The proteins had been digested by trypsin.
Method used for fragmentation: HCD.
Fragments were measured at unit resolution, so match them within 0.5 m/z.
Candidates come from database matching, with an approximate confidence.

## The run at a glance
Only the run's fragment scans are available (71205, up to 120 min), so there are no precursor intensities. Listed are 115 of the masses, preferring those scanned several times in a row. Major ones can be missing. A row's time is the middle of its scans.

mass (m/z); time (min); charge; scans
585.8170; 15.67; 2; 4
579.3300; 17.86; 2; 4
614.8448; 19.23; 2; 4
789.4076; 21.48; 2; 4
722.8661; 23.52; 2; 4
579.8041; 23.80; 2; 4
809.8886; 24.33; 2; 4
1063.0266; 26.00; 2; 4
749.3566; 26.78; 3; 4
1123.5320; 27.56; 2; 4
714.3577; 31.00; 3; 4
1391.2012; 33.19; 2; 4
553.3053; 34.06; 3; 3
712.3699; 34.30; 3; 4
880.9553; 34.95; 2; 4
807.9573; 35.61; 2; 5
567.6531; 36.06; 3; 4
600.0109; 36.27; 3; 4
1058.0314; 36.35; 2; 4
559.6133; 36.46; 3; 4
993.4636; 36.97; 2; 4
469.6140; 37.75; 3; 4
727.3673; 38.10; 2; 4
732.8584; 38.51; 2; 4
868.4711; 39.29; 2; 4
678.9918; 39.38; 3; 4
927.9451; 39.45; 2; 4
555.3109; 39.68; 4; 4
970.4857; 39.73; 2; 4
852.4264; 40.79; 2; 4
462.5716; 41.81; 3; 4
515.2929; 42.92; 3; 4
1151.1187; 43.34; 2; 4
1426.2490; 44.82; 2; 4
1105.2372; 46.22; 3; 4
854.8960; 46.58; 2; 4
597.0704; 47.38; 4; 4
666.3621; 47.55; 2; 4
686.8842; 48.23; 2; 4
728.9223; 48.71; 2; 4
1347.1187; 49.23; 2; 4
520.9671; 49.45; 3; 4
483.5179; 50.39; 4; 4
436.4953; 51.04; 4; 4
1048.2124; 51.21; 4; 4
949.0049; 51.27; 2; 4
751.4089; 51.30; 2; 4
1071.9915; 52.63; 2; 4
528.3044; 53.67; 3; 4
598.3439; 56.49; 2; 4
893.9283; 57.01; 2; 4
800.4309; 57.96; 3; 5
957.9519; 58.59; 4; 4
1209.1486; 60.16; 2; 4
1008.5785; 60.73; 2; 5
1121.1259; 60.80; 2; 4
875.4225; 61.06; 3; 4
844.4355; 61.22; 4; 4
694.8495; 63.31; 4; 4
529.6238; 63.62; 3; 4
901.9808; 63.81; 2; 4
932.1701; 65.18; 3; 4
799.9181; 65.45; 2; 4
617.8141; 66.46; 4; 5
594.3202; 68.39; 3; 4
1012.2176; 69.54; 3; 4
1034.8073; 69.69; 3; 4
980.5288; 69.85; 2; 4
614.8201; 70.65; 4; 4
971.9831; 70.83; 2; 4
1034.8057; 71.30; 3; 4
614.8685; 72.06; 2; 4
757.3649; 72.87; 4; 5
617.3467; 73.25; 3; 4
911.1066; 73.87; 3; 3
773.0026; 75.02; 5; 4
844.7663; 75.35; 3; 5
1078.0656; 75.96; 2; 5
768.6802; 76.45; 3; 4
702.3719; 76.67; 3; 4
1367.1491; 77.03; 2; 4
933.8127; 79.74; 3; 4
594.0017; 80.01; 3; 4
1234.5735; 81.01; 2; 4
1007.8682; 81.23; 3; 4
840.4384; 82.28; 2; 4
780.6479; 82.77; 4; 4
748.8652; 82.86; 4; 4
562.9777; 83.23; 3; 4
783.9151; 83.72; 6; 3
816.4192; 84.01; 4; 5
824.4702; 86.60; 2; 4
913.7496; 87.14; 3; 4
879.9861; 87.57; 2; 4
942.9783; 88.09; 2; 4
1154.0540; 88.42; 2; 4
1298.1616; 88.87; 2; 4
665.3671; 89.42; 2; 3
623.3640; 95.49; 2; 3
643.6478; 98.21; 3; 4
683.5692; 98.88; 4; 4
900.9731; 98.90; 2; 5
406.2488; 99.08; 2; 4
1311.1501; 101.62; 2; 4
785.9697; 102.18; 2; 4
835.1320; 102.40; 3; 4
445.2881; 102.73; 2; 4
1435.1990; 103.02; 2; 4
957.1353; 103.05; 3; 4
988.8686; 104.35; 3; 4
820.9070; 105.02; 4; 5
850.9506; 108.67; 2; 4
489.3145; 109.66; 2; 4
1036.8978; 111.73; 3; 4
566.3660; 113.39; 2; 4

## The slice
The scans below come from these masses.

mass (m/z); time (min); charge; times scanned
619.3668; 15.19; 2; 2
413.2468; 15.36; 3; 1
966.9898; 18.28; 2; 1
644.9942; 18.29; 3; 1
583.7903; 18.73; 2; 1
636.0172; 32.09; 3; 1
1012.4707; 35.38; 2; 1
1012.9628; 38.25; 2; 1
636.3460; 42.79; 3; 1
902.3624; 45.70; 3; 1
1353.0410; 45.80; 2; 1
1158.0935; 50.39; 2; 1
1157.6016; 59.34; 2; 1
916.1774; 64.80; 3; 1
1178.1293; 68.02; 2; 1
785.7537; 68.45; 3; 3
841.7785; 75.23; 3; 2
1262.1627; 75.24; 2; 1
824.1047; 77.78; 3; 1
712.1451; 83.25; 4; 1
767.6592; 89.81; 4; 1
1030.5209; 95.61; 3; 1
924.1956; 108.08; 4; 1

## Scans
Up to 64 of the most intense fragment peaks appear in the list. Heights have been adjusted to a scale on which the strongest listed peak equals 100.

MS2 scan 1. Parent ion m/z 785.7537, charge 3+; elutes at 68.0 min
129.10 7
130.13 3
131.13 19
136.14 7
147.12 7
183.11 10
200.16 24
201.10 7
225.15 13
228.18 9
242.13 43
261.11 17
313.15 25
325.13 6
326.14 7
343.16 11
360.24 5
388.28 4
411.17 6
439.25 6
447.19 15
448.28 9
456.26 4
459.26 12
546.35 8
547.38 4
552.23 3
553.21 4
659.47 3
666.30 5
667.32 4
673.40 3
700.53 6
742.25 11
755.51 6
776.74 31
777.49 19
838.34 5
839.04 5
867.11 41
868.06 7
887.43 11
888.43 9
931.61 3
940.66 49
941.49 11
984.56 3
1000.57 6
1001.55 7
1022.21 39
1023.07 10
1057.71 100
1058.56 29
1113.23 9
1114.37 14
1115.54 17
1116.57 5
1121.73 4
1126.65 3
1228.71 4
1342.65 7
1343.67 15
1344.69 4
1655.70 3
Sequence: LQAYFGYLNQARQETIAQLK
Conf.: very high, 99%
Annotation: 129.10 -> y1-H2O, 136.14 -> Imm-Y, 147.12 -> y1, 225.15 -> b2-NH3, 242.13 -> b2, 313.15 -> b3, 388.28 -> y3, 459.26 -> y4, 673.40 -> y6, 700.53 -> y12^2, 742.25 -> y19-H2O^3, 777.49 -> b13^2, 838.34 -> y14^2, 867.11 -> y15^2, 931.61 -> y16-H2O^2, 940.66 -> y16^2, 984.56 -> b17^2, 1022.21 -> y17^2, 1057.71 -> y18^2, 1121.73 -> y19^2

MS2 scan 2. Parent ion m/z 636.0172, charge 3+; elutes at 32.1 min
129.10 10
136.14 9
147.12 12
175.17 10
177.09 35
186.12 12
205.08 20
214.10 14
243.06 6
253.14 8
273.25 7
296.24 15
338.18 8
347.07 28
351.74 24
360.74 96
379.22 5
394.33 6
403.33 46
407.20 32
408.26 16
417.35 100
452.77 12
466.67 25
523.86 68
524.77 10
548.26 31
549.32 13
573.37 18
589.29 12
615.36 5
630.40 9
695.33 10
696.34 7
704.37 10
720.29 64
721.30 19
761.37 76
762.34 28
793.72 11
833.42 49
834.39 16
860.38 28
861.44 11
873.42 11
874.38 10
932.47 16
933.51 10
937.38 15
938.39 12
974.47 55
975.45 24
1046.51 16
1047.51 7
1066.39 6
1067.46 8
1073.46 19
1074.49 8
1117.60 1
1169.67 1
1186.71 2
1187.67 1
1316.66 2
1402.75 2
Sequence: [Acetyl]-VKHPSEIVNVGDEITVK
Conf.: low, 60%
Also possible: VK[Acetyl]HPSEIVNVGDEITVK, very low, 30%
The doubt is over which residue is modified.
Annotation (best match): 129.10 -> y1-H2O, 147.12 -> y1, 253.14 -> b2-NH3 or b4^2, 296.24 -> b5^2, 347.07 -> y3, 360.74 -> b6^2, 379.22 -> a3, 407.20 -> b3, 417.35 -> b7^2, 466.67 -> b8^2, 523.86 -> b9^2, 573.37 -> b10^2 or b5-H2O, 589.29 -> y5, 704.37 -> y6, 720.29 -> b6, 721.30 -> b6 iso1, 761.37 -> y7, 762.34 -> y7 iso1, 833.42 -> b7, 834.39 -> b7 iso1, 860.38 -> y8, 861.44 -> y8 iso1, 932.47 -> b8, 933.51 -> b8 iso1, 974.47 -> y9, 975.45 -> y9 iso1, 1046.51 -> b9, 1047.51 -> b9 iso1, 1073.46 -> y10, 1074.49 -> y10 iso1, 1186.71 -> y11, 1187.67 -> y11 iso1, 1402.75 -> y13

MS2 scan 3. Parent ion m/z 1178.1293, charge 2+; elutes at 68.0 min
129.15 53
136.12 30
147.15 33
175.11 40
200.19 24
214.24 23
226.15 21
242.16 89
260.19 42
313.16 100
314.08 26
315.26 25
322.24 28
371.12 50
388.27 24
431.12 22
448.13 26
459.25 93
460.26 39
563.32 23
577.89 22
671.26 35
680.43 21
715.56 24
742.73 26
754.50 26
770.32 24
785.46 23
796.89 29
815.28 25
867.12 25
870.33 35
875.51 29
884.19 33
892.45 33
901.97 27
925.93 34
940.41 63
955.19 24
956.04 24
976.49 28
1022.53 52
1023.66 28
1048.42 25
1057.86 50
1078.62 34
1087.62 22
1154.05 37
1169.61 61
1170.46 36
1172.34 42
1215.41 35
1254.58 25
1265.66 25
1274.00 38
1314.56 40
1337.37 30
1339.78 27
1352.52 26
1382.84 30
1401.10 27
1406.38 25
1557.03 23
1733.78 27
Same neutral mass as scan 1, at another charge and at about the same time. The peaks in common include that scan's b3, y1, y3, y4, y15^2, y16^2, y17^2 and y18^2.
Sequence: LQAYFGYLNQARQETIAQLK
Conf.: very high, 99%
Annotation: 129.15 -> y1-H2O, 136.12 -> Imm-Y, 147.15 -> y1, 214.24 -> a2, 242.16 -> b2, 260.19 -> y2, 313.16 -> b3, 388.27 -> y3, 459.25 -> y4, 460.26 -> y4 iso1, 680.43 -> b6, 785.46 -> y7-NH3, 867.12 -> y15^2, 892.45 -> b15^2, 940.41 -> y16^2, 1022.53 -> y17^2, 1057.86 -> y18^2

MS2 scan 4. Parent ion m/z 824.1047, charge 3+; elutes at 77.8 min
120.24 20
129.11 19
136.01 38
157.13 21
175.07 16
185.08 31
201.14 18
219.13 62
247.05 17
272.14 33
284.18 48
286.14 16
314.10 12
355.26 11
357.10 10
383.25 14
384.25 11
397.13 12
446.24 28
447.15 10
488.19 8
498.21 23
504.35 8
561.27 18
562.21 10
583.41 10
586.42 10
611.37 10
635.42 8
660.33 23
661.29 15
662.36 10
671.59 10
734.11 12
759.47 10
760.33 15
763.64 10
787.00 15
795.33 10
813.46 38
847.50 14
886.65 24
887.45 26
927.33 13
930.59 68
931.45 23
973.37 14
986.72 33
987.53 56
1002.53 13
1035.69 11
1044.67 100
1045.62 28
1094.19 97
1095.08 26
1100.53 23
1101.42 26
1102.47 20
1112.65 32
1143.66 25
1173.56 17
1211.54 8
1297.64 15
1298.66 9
Sequence: SPVVDISFPEIEKFDRLPEPR
Conf.: very high, 99%
Annotation: 157.13 -> a2 or y1-H2O, 175.07 -> y1, 185.08 -> b2, 201.14 -> y3^2, 272.14 -> y2, 284.18 -> b3, 383.25 -> b4, 498.21 -> y4 or b5, 611.37 -> y5, 795.33 -> y20^3 or b14^2, 813.46 -> y13^2, 887.45 -> y14^2, 930.59 -> y15^2 or b16^2, 986.72 -> y16^2 or b17^2, 1035.69 -> b18^2 or y17-H2O^2, 1044.67 -> y17^2, 1094.19 -> y18^2, 1100.53 -> b19^2, 1143.66 -> y19^2

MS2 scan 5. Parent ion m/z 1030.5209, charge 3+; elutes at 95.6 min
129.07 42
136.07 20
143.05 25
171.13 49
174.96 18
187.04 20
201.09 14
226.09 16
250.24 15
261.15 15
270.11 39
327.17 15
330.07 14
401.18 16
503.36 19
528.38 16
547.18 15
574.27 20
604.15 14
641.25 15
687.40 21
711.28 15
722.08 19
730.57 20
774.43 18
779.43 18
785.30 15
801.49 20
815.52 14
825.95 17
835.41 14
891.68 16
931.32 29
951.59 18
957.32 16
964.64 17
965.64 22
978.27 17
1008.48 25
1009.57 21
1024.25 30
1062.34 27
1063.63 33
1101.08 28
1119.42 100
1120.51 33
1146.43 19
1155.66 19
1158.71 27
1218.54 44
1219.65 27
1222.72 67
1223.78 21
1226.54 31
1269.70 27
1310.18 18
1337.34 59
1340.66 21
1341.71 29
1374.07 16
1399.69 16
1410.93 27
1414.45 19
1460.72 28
Sequence: VAVFTQGAN[Deamidated]AEAAKAAGAELVGMEDLADQIK
Conf.: high, 95%
Annotation: 129.07 -> y1-H2O, 143.05 -> a2, 171.13 -> b2, 270.11 -> b3, 503.36 -> y4, 574.27 -> y5, 687.40 -> y6, 774.43 -> b8, 785.30 -> y7-NH3, 815.52 -> b18^2 or y25^3, 931.32 -> y8, 965.64 -> y19^2, 1062.34 -> y9, 1101.08 -> y22^2, 1119.42 -> y10, 1120.51 -> y10 iso1, 1158.71 -> y23^2, 1218.54 -> y11, 1219.65 -> y11 iso1, 1222.72 -> y25^2, 1337.34 -> y27^2, 1341.71 -> b14-H2O, 1410.93 -> y28^2, 1460.72 -> y13

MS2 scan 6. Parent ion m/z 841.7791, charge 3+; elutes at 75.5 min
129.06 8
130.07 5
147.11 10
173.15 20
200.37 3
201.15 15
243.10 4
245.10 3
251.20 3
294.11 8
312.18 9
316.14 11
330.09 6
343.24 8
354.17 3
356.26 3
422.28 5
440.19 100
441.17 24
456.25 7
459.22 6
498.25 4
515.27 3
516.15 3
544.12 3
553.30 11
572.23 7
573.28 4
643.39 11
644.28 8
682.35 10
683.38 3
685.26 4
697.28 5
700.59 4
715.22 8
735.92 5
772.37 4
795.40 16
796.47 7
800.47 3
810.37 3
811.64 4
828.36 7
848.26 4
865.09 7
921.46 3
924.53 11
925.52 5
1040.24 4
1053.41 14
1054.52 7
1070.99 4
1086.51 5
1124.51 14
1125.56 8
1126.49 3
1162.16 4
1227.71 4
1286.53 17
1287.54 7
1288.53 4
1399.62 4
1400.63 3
Sequence: SLDEAQAIKNTDIAEELELPPVK
Conf.: very high, 99%
Annotation: 129.06 -> y1-H2O, 147.11 -> y1, 173.15 -> a2, 201.15 -> b2, 316.14 -> b3, 343.24 -> y3, 422.28 -> y4-H2O, 440.19 -> y4, 441.17 -> y4 iso1, 498.25 -> b5-H2O, 516.15 -> b5, 553.30 -> y5, 682.35 -> y6, 683.38 -> y6 iso1, 697.28 -> b7-H2O, 715.22 -> b7, 735.92 -> b14^2, 795.40 -> y7, 796.47 -> y7 iso1, 810.37 -> b8-H2O, 828.36 -> b8, 865.09 -> b16^2, 921.46 -> b17^2, 924.53 -> y8, 925.52 -> y8 iso1, 1040.24 -> y19^2, 1053.41 -> b10-NH3 or y9, 1124.51 -> y10, 1125.56 -> y10 iso1, 1162.16 -> y21^2, 1286.53 -> b12, 1287.54 -> b12 iso1, 1399.62 -> b13, 1400.63 -> b13 iso1

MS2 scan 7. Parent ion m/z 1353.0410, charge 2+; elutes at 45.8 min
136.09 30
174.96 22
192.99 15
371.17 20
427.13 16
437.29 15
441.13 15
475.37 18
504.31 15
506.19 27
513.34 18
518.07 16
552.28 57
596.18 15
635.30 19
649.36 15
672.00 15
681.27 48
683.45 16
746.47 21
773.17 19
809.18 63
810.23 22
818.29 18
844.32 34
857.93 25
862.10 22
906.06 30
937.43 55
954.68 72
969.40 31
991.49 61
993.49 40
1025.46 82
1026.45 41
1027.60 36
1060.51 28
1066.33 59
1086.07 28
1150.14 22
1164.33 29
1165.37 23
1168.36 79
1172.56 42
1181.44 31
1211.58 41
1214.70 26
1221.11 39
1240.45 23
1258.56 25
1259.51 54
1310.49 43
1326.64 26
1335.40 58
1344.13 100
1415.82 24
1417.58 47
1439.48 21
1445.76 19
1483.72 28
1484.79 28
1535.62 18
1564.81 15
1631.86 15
Sequence: LGLSYDDDEEEEEDEKQEDMMR
Conf.: very high, 99%
Annotation: 136.09 -> Imm-Y, 174.96 -> y1, 371.17 -> b4, 437.29 -> y3, 506.19 -> a5, 552.28 -> y4, 649.36 -> b6, 681.27 -> y5, 809.18 -> y6, 810.23 -> y6 iso1, 937.43 -> y7, 1066.33 -> y8, 1164.33 -> y9-NH3, 1165.37 -> y9-NH3 iso1, 1168.36 -> y18^2, 1181.44 -> y9, 1211.58 -> y19^2, 1310.49 -> y10, 1344.13 -> precursor-H2O^2, 1439.48 -> y11

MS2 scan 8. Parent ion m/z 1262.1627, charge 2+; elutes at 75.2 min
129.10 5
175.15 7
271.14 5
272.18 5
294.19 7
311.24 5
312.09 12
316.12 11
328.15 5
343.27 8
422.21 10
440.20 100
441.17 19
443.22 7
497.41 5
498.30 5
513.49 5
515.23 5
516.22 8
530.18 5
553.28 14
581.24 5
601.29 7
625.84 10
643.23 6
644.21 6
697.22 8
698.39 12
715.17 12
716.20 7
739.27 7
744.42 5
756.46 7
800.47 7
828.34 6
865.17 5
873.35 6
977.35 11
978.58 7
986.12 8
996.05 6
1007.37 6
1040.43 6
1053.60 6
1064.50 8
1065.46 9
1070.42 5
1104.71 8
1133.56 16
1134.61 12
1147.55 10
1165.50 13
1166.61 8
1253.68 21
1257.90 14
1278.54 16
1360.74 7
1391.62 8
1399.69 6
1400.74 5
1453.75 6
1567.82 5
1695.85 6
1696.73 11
The same neutral mass as scan 6, in a different charge state and at about the same time. Shared peaks include that scan's b3, b5, b7, b8, b13, y3, y4 and y5.
Sequence: SLDEAQAIKNTDIAEELELPPVK
Conf.: very high, 99%
Annotation: 129.10 -> y1-H2O, 316.12 -> b3, 343.27 -> y3, 422.21 -> y4-H2O, 440.20 -> y4, 441.17 -> y4 iso1, 516.22 -> b5, 553.28 -> y5, 644.21 -> b6, 697.22 -> b7-H2O, 715.17 -> b7, 716.20 -> b7 iso1, 828.34 -> b8, 1070.42 -> b10, 1104.71 -> y20^2, 1399.69 -> b13, 1400.74 -> b13 iso1, 1453.75 -> y13, 1567.82 -> y14, 1695.85 -> y15

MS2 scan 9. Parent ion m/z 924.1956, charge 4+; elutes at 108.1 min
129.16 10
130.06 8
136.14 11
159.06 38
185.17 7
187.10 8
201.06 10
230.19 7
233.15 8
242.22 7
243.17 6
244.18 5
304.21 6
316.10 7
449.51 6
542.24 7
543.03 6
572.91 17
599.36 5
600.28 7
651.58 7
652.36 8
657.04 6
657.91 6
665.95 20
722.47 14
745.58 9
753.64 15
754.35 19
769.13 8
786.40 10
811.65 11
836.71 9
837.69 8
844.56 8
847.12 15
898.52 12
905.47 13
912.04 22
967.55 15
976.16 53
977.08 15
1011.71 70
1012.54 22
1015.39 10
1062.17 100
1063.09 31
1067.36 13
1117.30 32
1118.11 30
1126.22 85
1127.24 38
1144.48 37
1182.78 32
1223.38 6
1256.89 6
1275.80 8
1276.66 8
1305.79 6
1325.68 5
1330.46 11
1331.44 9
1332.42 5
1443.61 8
Sequence: unidentified

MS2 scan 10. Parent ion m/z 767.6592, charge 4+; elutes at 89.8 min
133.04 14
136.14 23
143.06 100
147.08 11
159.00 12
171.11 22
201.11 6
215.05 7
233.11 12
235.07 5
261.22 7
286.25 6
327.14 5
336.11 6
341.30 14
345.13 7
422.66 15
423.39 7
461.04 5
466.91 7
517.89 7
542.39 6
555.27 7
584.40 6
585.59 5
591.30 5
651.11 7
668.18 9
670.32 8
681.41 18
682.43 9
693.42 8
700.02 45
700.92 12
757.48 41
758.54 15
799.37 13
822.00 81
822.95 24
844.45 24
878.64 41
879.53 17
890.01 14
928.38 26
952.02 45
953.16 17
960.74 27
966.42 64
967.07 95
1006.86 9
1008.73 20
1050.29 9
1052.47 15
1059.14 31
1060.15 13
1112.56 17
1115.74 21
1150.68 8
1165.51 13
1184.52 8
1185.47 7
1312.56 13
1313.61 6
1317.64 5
Sequence: no peptide assigned

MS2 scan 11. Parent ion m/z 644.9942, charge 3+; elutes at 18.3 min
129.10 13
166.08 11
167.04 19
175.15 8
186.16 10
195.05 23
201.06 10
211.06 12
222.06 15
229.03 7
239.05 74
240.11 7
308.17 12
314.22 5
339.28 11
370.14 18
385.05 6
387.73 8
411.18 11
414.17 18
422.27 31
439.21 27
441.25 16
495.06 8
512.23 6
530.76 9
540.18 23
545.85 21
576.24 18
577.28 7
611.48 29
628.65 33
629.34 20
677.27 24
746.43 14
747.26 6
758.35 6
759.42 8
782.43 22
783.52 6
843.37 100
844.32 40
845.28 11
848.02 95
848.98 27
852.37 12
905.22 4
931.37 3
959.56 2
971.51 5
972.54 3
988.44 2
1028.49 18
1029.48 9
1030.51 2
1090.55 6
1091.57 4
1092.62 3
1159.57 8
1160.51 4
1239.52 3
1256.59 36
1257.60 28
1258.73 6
Sequence: THMAVHPMGKPAVTHYR
Conf.: very high, 99%
Annotation: 175.15 -> y1, 211.06 -> a2, 222.06 -> b2-NH3, 239.05 -> b2, 339.28 -> b6^2, 370.14 -> b3, 387.73 -> b7^2, 422.27 -> y7^2, 441.25 -> b4, 512.23 -> a5, 540.18 -> b5, 545.85 -> b10^2, 576.24 -> y4, 577.28 -> y4 iso1, 611.48 -> y16^3, 628.65 -> y11^2, 677.27 -> b6, 746.43 -> y6, 747.26 -> y6 iso1, 782.43 -> y14^2, 843.37 -> y7, 844.32 -> y7 iso1, 848.02 -> y15^2, 905.22 -> b8, 971.51 -> y8, 972.54 -> y8 iso1, 1028.49 -> y9, 1029.48 -> y9 iso1, 1090.55 -> b10, 1091.57 -> b10 iso1, 1159.57 -> y10, 1160.51 -> y10 iso1, 1239.52 -> y11-NH3, 1256.59 -> y11, 1257.60 -> y11 iso1

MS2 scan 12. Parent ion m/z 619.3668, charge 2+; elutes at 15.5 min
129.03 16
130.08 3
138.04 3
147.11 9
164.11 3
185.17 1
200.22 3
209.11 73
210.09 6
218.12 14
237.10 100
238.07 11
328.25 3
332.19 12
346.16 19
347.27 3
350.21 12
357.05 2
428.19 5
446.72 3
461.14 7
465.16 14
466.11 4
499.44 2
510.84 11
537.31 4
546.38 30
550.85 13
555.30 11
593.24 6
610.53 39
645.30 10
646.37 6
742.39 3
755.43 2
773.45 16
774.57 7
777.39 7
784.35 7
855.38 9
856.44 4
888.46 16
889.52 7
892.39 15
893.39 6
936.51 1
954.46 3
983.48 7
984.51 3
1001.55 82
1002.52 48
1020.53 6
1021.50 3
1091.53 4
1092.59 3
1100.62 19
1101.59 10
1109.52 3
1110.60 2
Sequence: HVIDKAIDKAK
Conf.: very high, 99%
Annotation: 129.03 -> y1-H2O, 147.11 -> y1, 209.11 -> a2, 218.12 -> y2, 237.10 -> b2, 328.25 -> y3-H2O, 332.19 -> b3-H2O, 346.16 -> y3, 350.21 -> b3, 446.72 -> b8^2, 461.14 -> y4, 465.16 -> b4, 466.11 -> b4 iso1, 510.84 -> b9^2, 546.38 -> b10^2, 550.85 -> y10^2, 593.24 -> b5, 610.53 -> precursor-H2O^2, 645.30 -> y6, 755.43 -> y7-H2O, 773.45 -> y7, 774.57 -> y7 iso1, 777.39 -> b7, 888.46 -> y8, 889.52 -> y8 iso1, 892.39 -> b8, 893.39 -> b8 iso1, 983.48 -> y9-H2O, 1001.55 -> y9, 1002.52 -> y9 iso1, 1020.53 -> b9, 1021.50 -> b9 iso1, 1091.53 -> b10, 1092.59 -> b10 iso1, 1100.62 -> y10, 1101.59 -> y10 iso1

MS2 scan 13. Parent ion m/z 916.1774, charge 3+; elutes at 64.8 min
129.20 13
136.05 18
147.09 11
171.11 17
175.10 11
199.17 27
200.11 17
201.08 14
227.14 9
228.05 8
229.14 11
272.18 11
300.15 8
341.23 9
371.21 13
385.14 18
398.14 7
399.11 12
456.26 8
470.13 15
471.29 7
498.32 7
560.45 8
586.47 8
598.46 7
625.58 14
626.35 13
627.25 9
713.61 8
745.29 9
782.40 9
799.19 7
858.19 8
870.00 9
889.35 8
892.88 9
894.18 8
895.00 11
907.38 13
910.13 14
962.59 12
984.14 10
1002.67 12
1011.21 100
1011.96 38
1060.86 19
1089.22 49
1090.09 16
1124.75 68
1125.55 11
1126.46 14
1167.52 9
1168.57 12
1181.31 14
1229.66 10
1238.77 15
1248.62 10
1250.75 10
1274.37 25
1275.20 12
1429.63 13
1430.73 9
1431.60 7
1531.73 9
Sequence: AGGLLGTGS[Formyl]GLNLRMAGPQGLDLAPILR
Conf.: very low, 30%
Annotation: 129.20 -> b2, 175.10 -> y1, 456.26 -> y8^2, 498.32 -> y4, 625.58 -> y12^2, 799.19 -> b10, 892.88 -> y27^3, 1060.86 -> y20^2, 1089.22 -> y21^2, 1124.75 -> b24^2, 1168.57 -> y23^2

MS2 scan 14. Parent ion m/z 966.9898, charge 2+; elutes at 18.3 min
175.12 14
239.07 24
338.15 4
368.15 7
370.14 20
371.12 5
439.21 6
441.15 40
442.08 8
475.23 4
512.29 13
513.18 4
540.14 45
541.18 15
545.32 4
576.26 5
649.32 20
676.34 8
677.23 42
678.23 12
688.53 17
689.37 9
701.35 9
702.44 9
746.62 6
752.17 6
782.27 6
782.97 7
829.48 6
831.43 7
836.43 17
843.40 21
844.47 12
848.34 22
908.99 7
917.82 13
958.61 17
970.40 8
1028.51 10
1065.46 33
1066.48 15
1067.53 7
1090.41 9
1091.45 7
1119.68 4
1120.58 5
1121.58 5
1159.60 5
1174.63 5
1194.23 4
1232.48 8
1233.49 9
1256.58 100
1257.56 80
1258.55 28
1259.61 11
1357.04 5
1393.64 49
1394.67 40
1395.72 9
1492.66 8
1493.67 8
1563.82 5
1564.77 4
Same neutral mass as scan 11, in a different charge state and at about the same time. Recurring here: scan 11's b10, y1, y4, y7, y9, y11, y14^2 and y15^2.
Sequence: THMAVHPMGKPAVTHYR
Conf.: very high, 99%
Annotation: 175.12 -> y1, 239.07 -> b2, 338.15 -> y2, 370.14 -> b3, 371.12 -> b3 iso1, 441.15 -> b4, 442.08 -> b4 iso1, 475.23 -> y3, 512.29 -> a5, 540.14 -> b5, 541.18 -> b5 iso1, 576.26 -> y4, 649.32 -> a6, 677.23 -> b6, 678.23 -> b6 iso1, 688.53 -> y12-H2O^2, 782.27 -> y14^2, 843.40 -> y7, 844.47 -> y7 iso1, 848.34 -> y15^2, 1028.51 -> y9, 1090.41 -> b10, 1091.45 -> b10 iso1, 1256.58 -> y11, 1257.56 -> y11 iso1, 1393.64 -> y12, 1394.67 -> y12 iso1, 1492.66 -> y13, 1493.67 -> y13 iso1, 1563.82 -> y14, 1564.77 -> y14 iso1

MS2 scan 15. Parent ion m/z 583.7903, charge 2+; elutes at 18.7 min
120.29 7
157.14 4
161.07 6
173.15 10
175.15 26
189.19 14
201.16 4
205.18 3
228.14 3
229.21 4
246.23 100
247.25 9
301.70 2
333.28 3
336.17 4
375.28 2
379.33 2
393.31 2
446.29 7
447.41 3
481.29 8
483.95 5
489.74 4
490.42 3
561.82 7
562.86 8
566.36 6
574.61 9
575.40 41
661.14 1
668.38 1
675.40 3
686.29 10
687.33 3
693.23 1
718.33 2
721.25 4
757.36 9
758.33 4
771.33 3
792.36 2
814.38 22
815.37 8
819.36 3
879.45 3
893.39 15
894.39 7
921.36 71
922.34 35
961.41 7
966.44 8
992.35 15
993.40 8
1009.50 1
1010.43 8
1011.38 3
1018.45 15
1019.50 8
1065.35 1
Sequence: MGFGATRAEAR
Conf.: very high, 99%
Annotation: 120.29 -> Imm-F, 157.14 -> y1-H2O, 161.07 -> a2, 175.15 -> y1, 189.19 -> b2, 228.14 -> y2-H2O, 229.21 -> y2-NH3, 246.23 -> y2, 301.70 -> y5^2, 336.17 -> b3, 489.74 -> y9^2, 574.61 -> precursor-H2O^2, 686.29 -> y6-NH3, 687.33 -> y6-NH3 iso1, 721.25 -> b7, 757.36 -> y7-NH3, 758.33 -> y7-NH3 iso1, 792.36 -> b8, 814.38 -> y8-NH3, 815.37 -> y8-NH3 iso1, 893.39 -> a9, 921.36 -> b9, 922.34 -> b9 iso1, 961.41 -> y9-NH3, 992.35 -> b10, 993.40 -> b10 iso1, 1018.45 -> y10-NH3, 1019.50 -> y10-NH3 iso1

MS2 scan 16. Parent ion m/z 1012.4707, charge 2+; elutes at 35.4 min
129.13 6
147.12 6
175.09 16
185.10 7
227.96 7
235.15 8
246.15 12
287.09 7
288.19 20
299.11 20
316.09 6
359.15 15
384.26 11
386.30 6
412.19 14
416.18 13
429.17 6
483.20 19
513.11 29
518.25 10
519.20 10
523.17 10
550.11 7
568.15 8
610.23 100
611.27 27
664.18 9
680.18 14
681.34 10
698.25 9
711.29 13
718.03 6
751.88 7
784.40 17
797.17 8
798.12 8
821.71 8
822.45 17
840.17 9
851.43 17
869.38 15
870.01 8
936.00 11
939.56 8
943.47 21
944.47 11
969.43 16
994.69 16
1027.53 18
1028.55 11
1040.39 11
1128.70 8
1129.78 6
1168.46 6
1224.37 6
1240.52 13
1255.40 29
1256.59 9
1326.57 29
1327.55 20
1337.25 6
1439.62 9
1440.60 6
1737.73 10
Sequence: ASQPSNIASQAEETPPPHY
Conf.: very high, 99%
Annotation: 287.09 -> b3, 384.26 -> b4, 416.18 -> y3, 513.11 -> y4, 568.15 -> b6-NH3, 610.23 -> y5, 611.27 -> y5 iso1, 680.18 -> b7-H2O, 698.25 -> b7, 711.29 -> y6, 869.38 -> y16^2, 969.43 -> y8, 1040.39 -> y9, 1168.46 -> y10, 1255.40 -> y11, 1256.59 -> y11 iso1, 1326.57 -> y12, 1327.55 -> y12 iso1, 1439.62 -> y13, 1440.60 -> y13 iso1, 1737.73 -> y16

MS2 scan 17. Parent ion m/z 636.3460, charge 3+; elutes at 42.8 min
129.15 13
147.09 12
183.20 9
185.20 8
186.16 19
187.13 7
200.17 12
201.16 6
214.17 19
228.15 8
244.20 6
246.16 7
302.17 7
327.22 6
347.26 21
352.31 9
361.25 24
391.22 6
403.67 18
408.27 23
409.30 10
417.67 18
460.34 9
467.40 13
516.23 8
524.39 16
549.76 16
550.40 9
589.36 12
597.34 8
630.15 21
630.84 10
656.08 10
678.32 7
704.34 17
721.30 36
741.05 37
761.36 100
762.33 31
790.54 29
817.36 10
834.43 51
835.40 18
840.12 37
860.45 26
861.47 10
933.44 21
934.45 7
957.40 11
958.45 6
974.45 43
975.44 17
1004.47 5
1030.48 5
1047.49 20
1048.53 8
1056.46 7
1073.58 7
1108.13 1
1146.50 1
Sequence: not identified

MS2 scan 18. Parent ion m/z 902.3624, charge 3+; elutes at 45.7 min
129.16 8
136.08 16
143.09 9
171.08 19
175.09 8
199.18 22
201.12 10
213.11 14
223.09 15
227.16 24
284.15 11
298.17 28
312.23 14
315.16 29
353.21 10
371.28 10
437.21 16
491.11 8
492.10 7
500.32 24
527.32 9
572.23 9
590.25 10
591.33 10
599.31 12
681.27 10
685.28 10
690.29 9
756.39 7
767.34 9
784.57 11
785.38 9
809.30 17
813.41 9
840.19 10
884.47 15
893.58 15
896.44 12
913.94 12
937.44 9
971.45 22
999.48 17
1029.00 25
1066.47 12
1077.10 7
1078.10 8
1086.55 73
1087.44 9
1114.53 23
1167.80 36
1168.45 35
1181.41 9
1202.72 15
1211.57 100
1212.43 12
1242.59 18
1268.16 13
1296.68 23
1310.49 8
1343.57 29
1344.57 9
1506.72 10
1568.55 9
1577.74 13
The same neutral mass as scan 7, at another charge and at about the same time. Recurring here: scan 7's y3, y5, y6, y7, y8, y9, y10 and y19^2.
Sequence: LGLSYDDDEEEEEDEKQEDMMR
Conf.: very high, 99%
Annotation: 136.08 -> Imm-Y, 143.09 -> a2, 171.08 -> b2, 175.09 -> y1, 284.15 -> b3, 353.21 -> b4-H2O, 371.28 -> b4, 437.21 -> y3, 681.27 -> y5, 809.30 -> y6, 896.44 -> precursor-H2O^3, 913.94 -> y14^2, 937.44 -> y7, 971.45 -> y15^2, 1029.00 -> y16^2, 1066.47 -> y8, 1086.55 -> y17^2, 1167.80 -> y18^2, 1181.41 -> y9, 1211.57 -> y19^2, 1268.16 -> y20^2, 1296.68 -> y21^2, 1310.49 -> y10, 1568.55 -> y12

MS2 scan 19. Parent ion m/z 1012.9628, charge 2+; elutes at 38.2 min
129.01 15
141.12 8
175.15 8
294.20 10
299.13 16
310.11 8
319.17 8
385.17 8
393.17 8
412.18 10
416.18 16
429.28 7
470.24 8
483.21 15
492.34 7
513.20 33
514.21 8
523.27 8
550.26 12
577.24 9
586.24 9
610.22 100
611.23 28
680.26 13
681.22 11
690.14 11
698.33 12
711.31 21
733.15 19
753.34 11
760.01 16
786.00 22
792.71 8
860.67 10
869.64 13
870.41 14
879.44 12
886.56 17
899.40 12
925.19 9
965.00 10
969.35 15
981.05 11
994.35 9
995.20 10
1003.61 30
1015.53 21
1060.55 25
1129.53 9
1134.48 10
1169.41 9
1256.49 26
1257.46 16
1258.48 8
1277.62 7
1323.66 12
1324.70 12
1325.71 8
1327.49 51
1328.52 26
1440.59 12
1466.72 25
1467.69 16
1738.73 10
Compared with scan 16, this peptide measures about 0.98 Da heavier. The peaks in common include scan 16's b7, y3, y4, y5, y6 and y8.
Sequence: ASQPSNIASQ[Deamidated]AEETPPPHY
Conf.: high, 95%
Annotation: 141.12 -> b2-H2O, 319.17 -> y2, 416.18 -> y3, 513.20 -> y4, 514.21 -> y4 iso1, 610.22 -> y5, 611.23 -> y5 iso1, 680.26 -> b7-H2O, 698.33 -> b7, 711.31 -> y6, 969.35 -> y8, 1003.61 -> precursor-H2O^2, 1169.41 -> y10, 1256.49 -> y11, 1257.46 -> y11 iso1, 1327.49 -> y12, 1328.52 -> y12 iso1, 1440.59 -> y13, 1738.73 -> y16

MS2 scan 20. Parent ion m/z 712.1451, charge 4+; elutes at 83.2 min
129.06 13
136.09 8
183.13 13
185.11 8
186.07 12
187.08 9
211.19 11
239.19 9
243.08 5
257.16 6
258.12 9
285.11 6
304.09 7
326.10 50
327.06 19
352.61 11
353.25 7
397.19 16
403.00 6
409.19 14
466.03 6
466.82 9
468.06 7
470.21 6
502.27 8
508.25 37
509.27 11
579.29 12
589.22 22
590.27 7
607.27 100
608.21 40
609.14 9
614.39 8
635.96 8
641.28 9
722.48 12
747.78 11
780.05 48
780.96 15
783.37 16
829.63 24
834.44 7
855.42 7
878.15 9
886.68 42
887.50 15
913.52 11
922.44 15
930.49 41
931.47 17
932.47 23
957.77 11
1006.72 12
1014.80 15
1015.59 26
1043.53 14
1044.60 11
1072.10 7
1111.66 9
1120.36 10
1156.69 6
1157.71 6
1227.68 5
Sequence: unknown

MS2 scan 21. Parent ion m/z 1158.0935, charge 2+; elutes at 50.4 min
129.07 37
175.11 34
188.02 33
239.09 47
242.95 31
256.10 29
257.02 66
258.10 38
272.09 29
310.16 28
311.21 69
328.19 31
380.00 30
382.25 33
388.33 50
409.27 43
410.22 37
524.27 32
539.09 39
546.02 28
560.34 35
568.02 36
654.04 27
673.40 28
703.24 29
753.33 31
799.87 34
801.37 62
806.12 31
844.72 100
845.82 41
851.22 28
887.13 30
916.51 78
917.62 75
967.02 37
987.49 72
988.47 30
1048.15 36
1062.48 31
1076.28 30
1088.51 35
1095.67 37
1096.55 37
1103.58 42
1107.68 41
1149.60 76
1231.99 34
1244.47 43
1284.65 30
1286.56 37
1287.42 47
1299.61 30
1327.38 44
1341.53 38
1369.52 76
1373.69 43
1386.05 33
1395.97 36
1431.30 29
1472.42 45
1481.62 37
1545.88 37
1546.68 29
Sequence: QQAVNQTATSDALAN[Deamidated]QLTALQK
Conf.: high, 90%
Also possible: QQAVNQTATSDALANQ[Deamidated]LTALQK, very low, 5%
The doubt is over which residue is modified.
Annotation (best match): 129.07 -> y1-H2O, 239.09 -> b2-H2O, 257.02 -> b2, 310.16 -> b3-H2O, 328.19 -> b3, 388.33 -> y3, 409.27 -> b4-H2O, 524.27 -> b5-NH3, 560.34 -> y5, 673.40 -> y6, 753.33 -> b7-NH3, 801.37 -> y7, 916.51 -> y8, 987.49 -> y9, 988.47 -> y9 iso1, 1286.56 -> y12, 1373.69 -> y13, 1545.88 -> y15, 1546.68 -> y15 iso1

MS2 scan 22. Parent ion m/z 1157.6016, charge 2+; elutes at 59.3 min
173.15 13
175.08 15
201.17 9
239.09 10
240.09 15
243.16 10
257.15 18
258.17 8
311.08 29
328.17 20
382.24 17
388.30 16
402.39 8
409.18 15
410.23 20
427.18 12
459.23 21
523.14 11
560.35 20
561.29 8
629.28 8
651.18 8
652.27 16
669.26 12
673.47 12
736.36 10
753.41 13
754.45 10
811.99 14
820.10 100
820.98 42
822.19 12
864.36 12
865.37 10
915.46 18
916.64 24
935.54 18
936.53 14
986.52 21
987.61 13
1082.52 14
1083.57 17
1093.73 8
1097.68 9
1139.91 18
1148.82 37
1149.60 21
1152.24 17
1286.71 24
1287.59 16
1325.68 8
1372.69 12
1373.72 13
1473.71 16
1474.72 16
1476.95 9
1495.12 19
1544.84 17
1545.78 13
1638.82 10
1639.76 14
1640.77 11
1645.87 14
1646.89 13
Compared with scan 21, the neutral mass is about 0.98 Da lighter. The peaks in common include scan 21's b2, b3, y3, y5 and y6.
Sequence: QQAVNQTATSDALANQLTALQK
Conf.: very high, 99%
Annotation: 239.09 -> b2-H2O, 240.09 -> b2-NH3, 257.15 -> b2, 311.08 -> b3-NH3, 328.17 -> b3, 388.30 -> y3, 409.18 -> b4-H2O, 410.23 -> b4-NH3, 427.18 -> b4, 459.23 -> y4, 560.35 -> y5, 561.29 -> y5 iso1, 652.27 -> b6-NH3, 669.26 -> b6, 673.47 -> y6, 753.41 -> b7-NH3, 915.46 -> y8, 986.52 -> y9, 987.61 -> y9 iso1, 1093.73 -> y21^2, 1148.82 -> precursor-H2O^2, 1372.69 -> y13, 1473.71 -> y14, 1474.72 -> y14 iso1, 1544.84 -> y15, 1545.78 -> y15 iso1, 1645.87 -> y16, 1646.89 -> y16 iso1

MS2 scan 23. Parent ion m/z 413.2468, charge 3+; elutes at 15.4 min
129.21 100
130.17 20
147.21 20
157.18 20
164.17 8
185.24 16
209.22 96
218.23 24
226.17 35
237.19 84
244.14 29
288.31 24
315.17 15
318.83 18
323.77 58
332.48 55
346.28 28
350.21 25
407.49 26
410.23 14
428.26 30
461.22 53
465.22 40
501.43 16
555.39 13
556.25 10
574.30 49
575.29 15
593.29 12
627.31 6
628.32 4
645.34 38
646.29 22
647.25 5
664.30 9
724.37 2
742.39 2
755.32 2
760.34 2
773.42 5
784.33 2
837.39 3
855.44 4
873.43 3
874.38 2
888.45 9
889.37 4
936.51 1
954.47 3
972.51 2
Same neutral mass as scan 12, in a different charge state and at about the same time. Shared peaks include that scan's b5, y1, y2, y3, y4, y6, y7 and y8.
Sequence: HVIDKAIDKAK
Conf.: very high, 99%
Annotation: 129.21 -> y1-H2O, 147.21 -> y1, 209.22 -> a2, 218.23 -> y2, 237.19 -> b2, 332.48 -> b6^2, 346.28 -> y3, 350.21 -> b3, 407.49 -> precursor-H2O^3, 461.22 -> y4, 465.22 -> b4, 501.43 -> y9^2, 574.30 -> y5, 575.29 -> y5 iso1, 593.29 -> b5, 627.31 -> y6-H2O, 645.34 -> y6, 664.30 -> b6, 773.42 -> y7, 888.45 -> y8, 889.37 -> y8 iso1

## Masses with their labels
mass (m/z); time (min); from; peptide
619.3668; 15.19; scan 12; HVIDKAIDKAK
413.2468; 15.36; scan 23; HVIDKAIDKAK
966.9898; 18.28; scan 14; THMAVHPMGKPAVTHYR
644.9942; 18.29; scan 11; THMAVHPMGKPAVTHYR
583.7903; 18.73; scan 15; MGFGATRAEAR
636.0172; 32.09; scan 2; [Acetyl]-VKHPSEIVNVGDEITVK (site uncertain)
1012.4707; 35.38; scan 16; ASQPSNIASQAEETPPPHY
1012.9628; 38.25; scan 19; ASQPSNIASQ[Deamidated]AEETPPPHY
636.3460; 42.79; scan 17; not assigned
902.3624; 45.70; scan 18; LGLSYDDDEEEEEDEKQEDMMR
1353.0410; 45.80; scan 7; LGLSYDDDEEEEEDEKQEDMMR
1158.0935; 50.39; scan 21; QQAVNQTATSDALAN[Deamidated]QLTALQK (site uncertain)
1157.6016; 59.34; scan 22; QQAVNQTATSDALANQLTALQK
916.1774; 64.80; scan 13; AGGLLGTGS[Formyl]GLNLRMAGPQGLDLAPILR (only a guess)
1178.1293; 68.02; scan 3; LQAYFGYLNQARQETIAQLK
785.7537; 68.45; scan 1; LQAYFGYLNQARQETIAQLK
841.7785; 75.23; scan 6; SLDEAQAIKNTDIAEELELPPVK
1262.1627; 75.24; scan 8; SLDEAQAIKNTDIAEELELPPVK
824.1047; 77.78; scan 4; SPVVDISFPEIEKFDRLPEPR
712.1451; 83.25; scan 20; not assigned
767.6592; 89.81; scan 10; not assigned
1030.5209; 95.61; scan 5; VAVFTQGAN[Deamidated]AEAAKAAGAELVGMEDLADQIK
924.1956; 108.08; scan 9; not assigned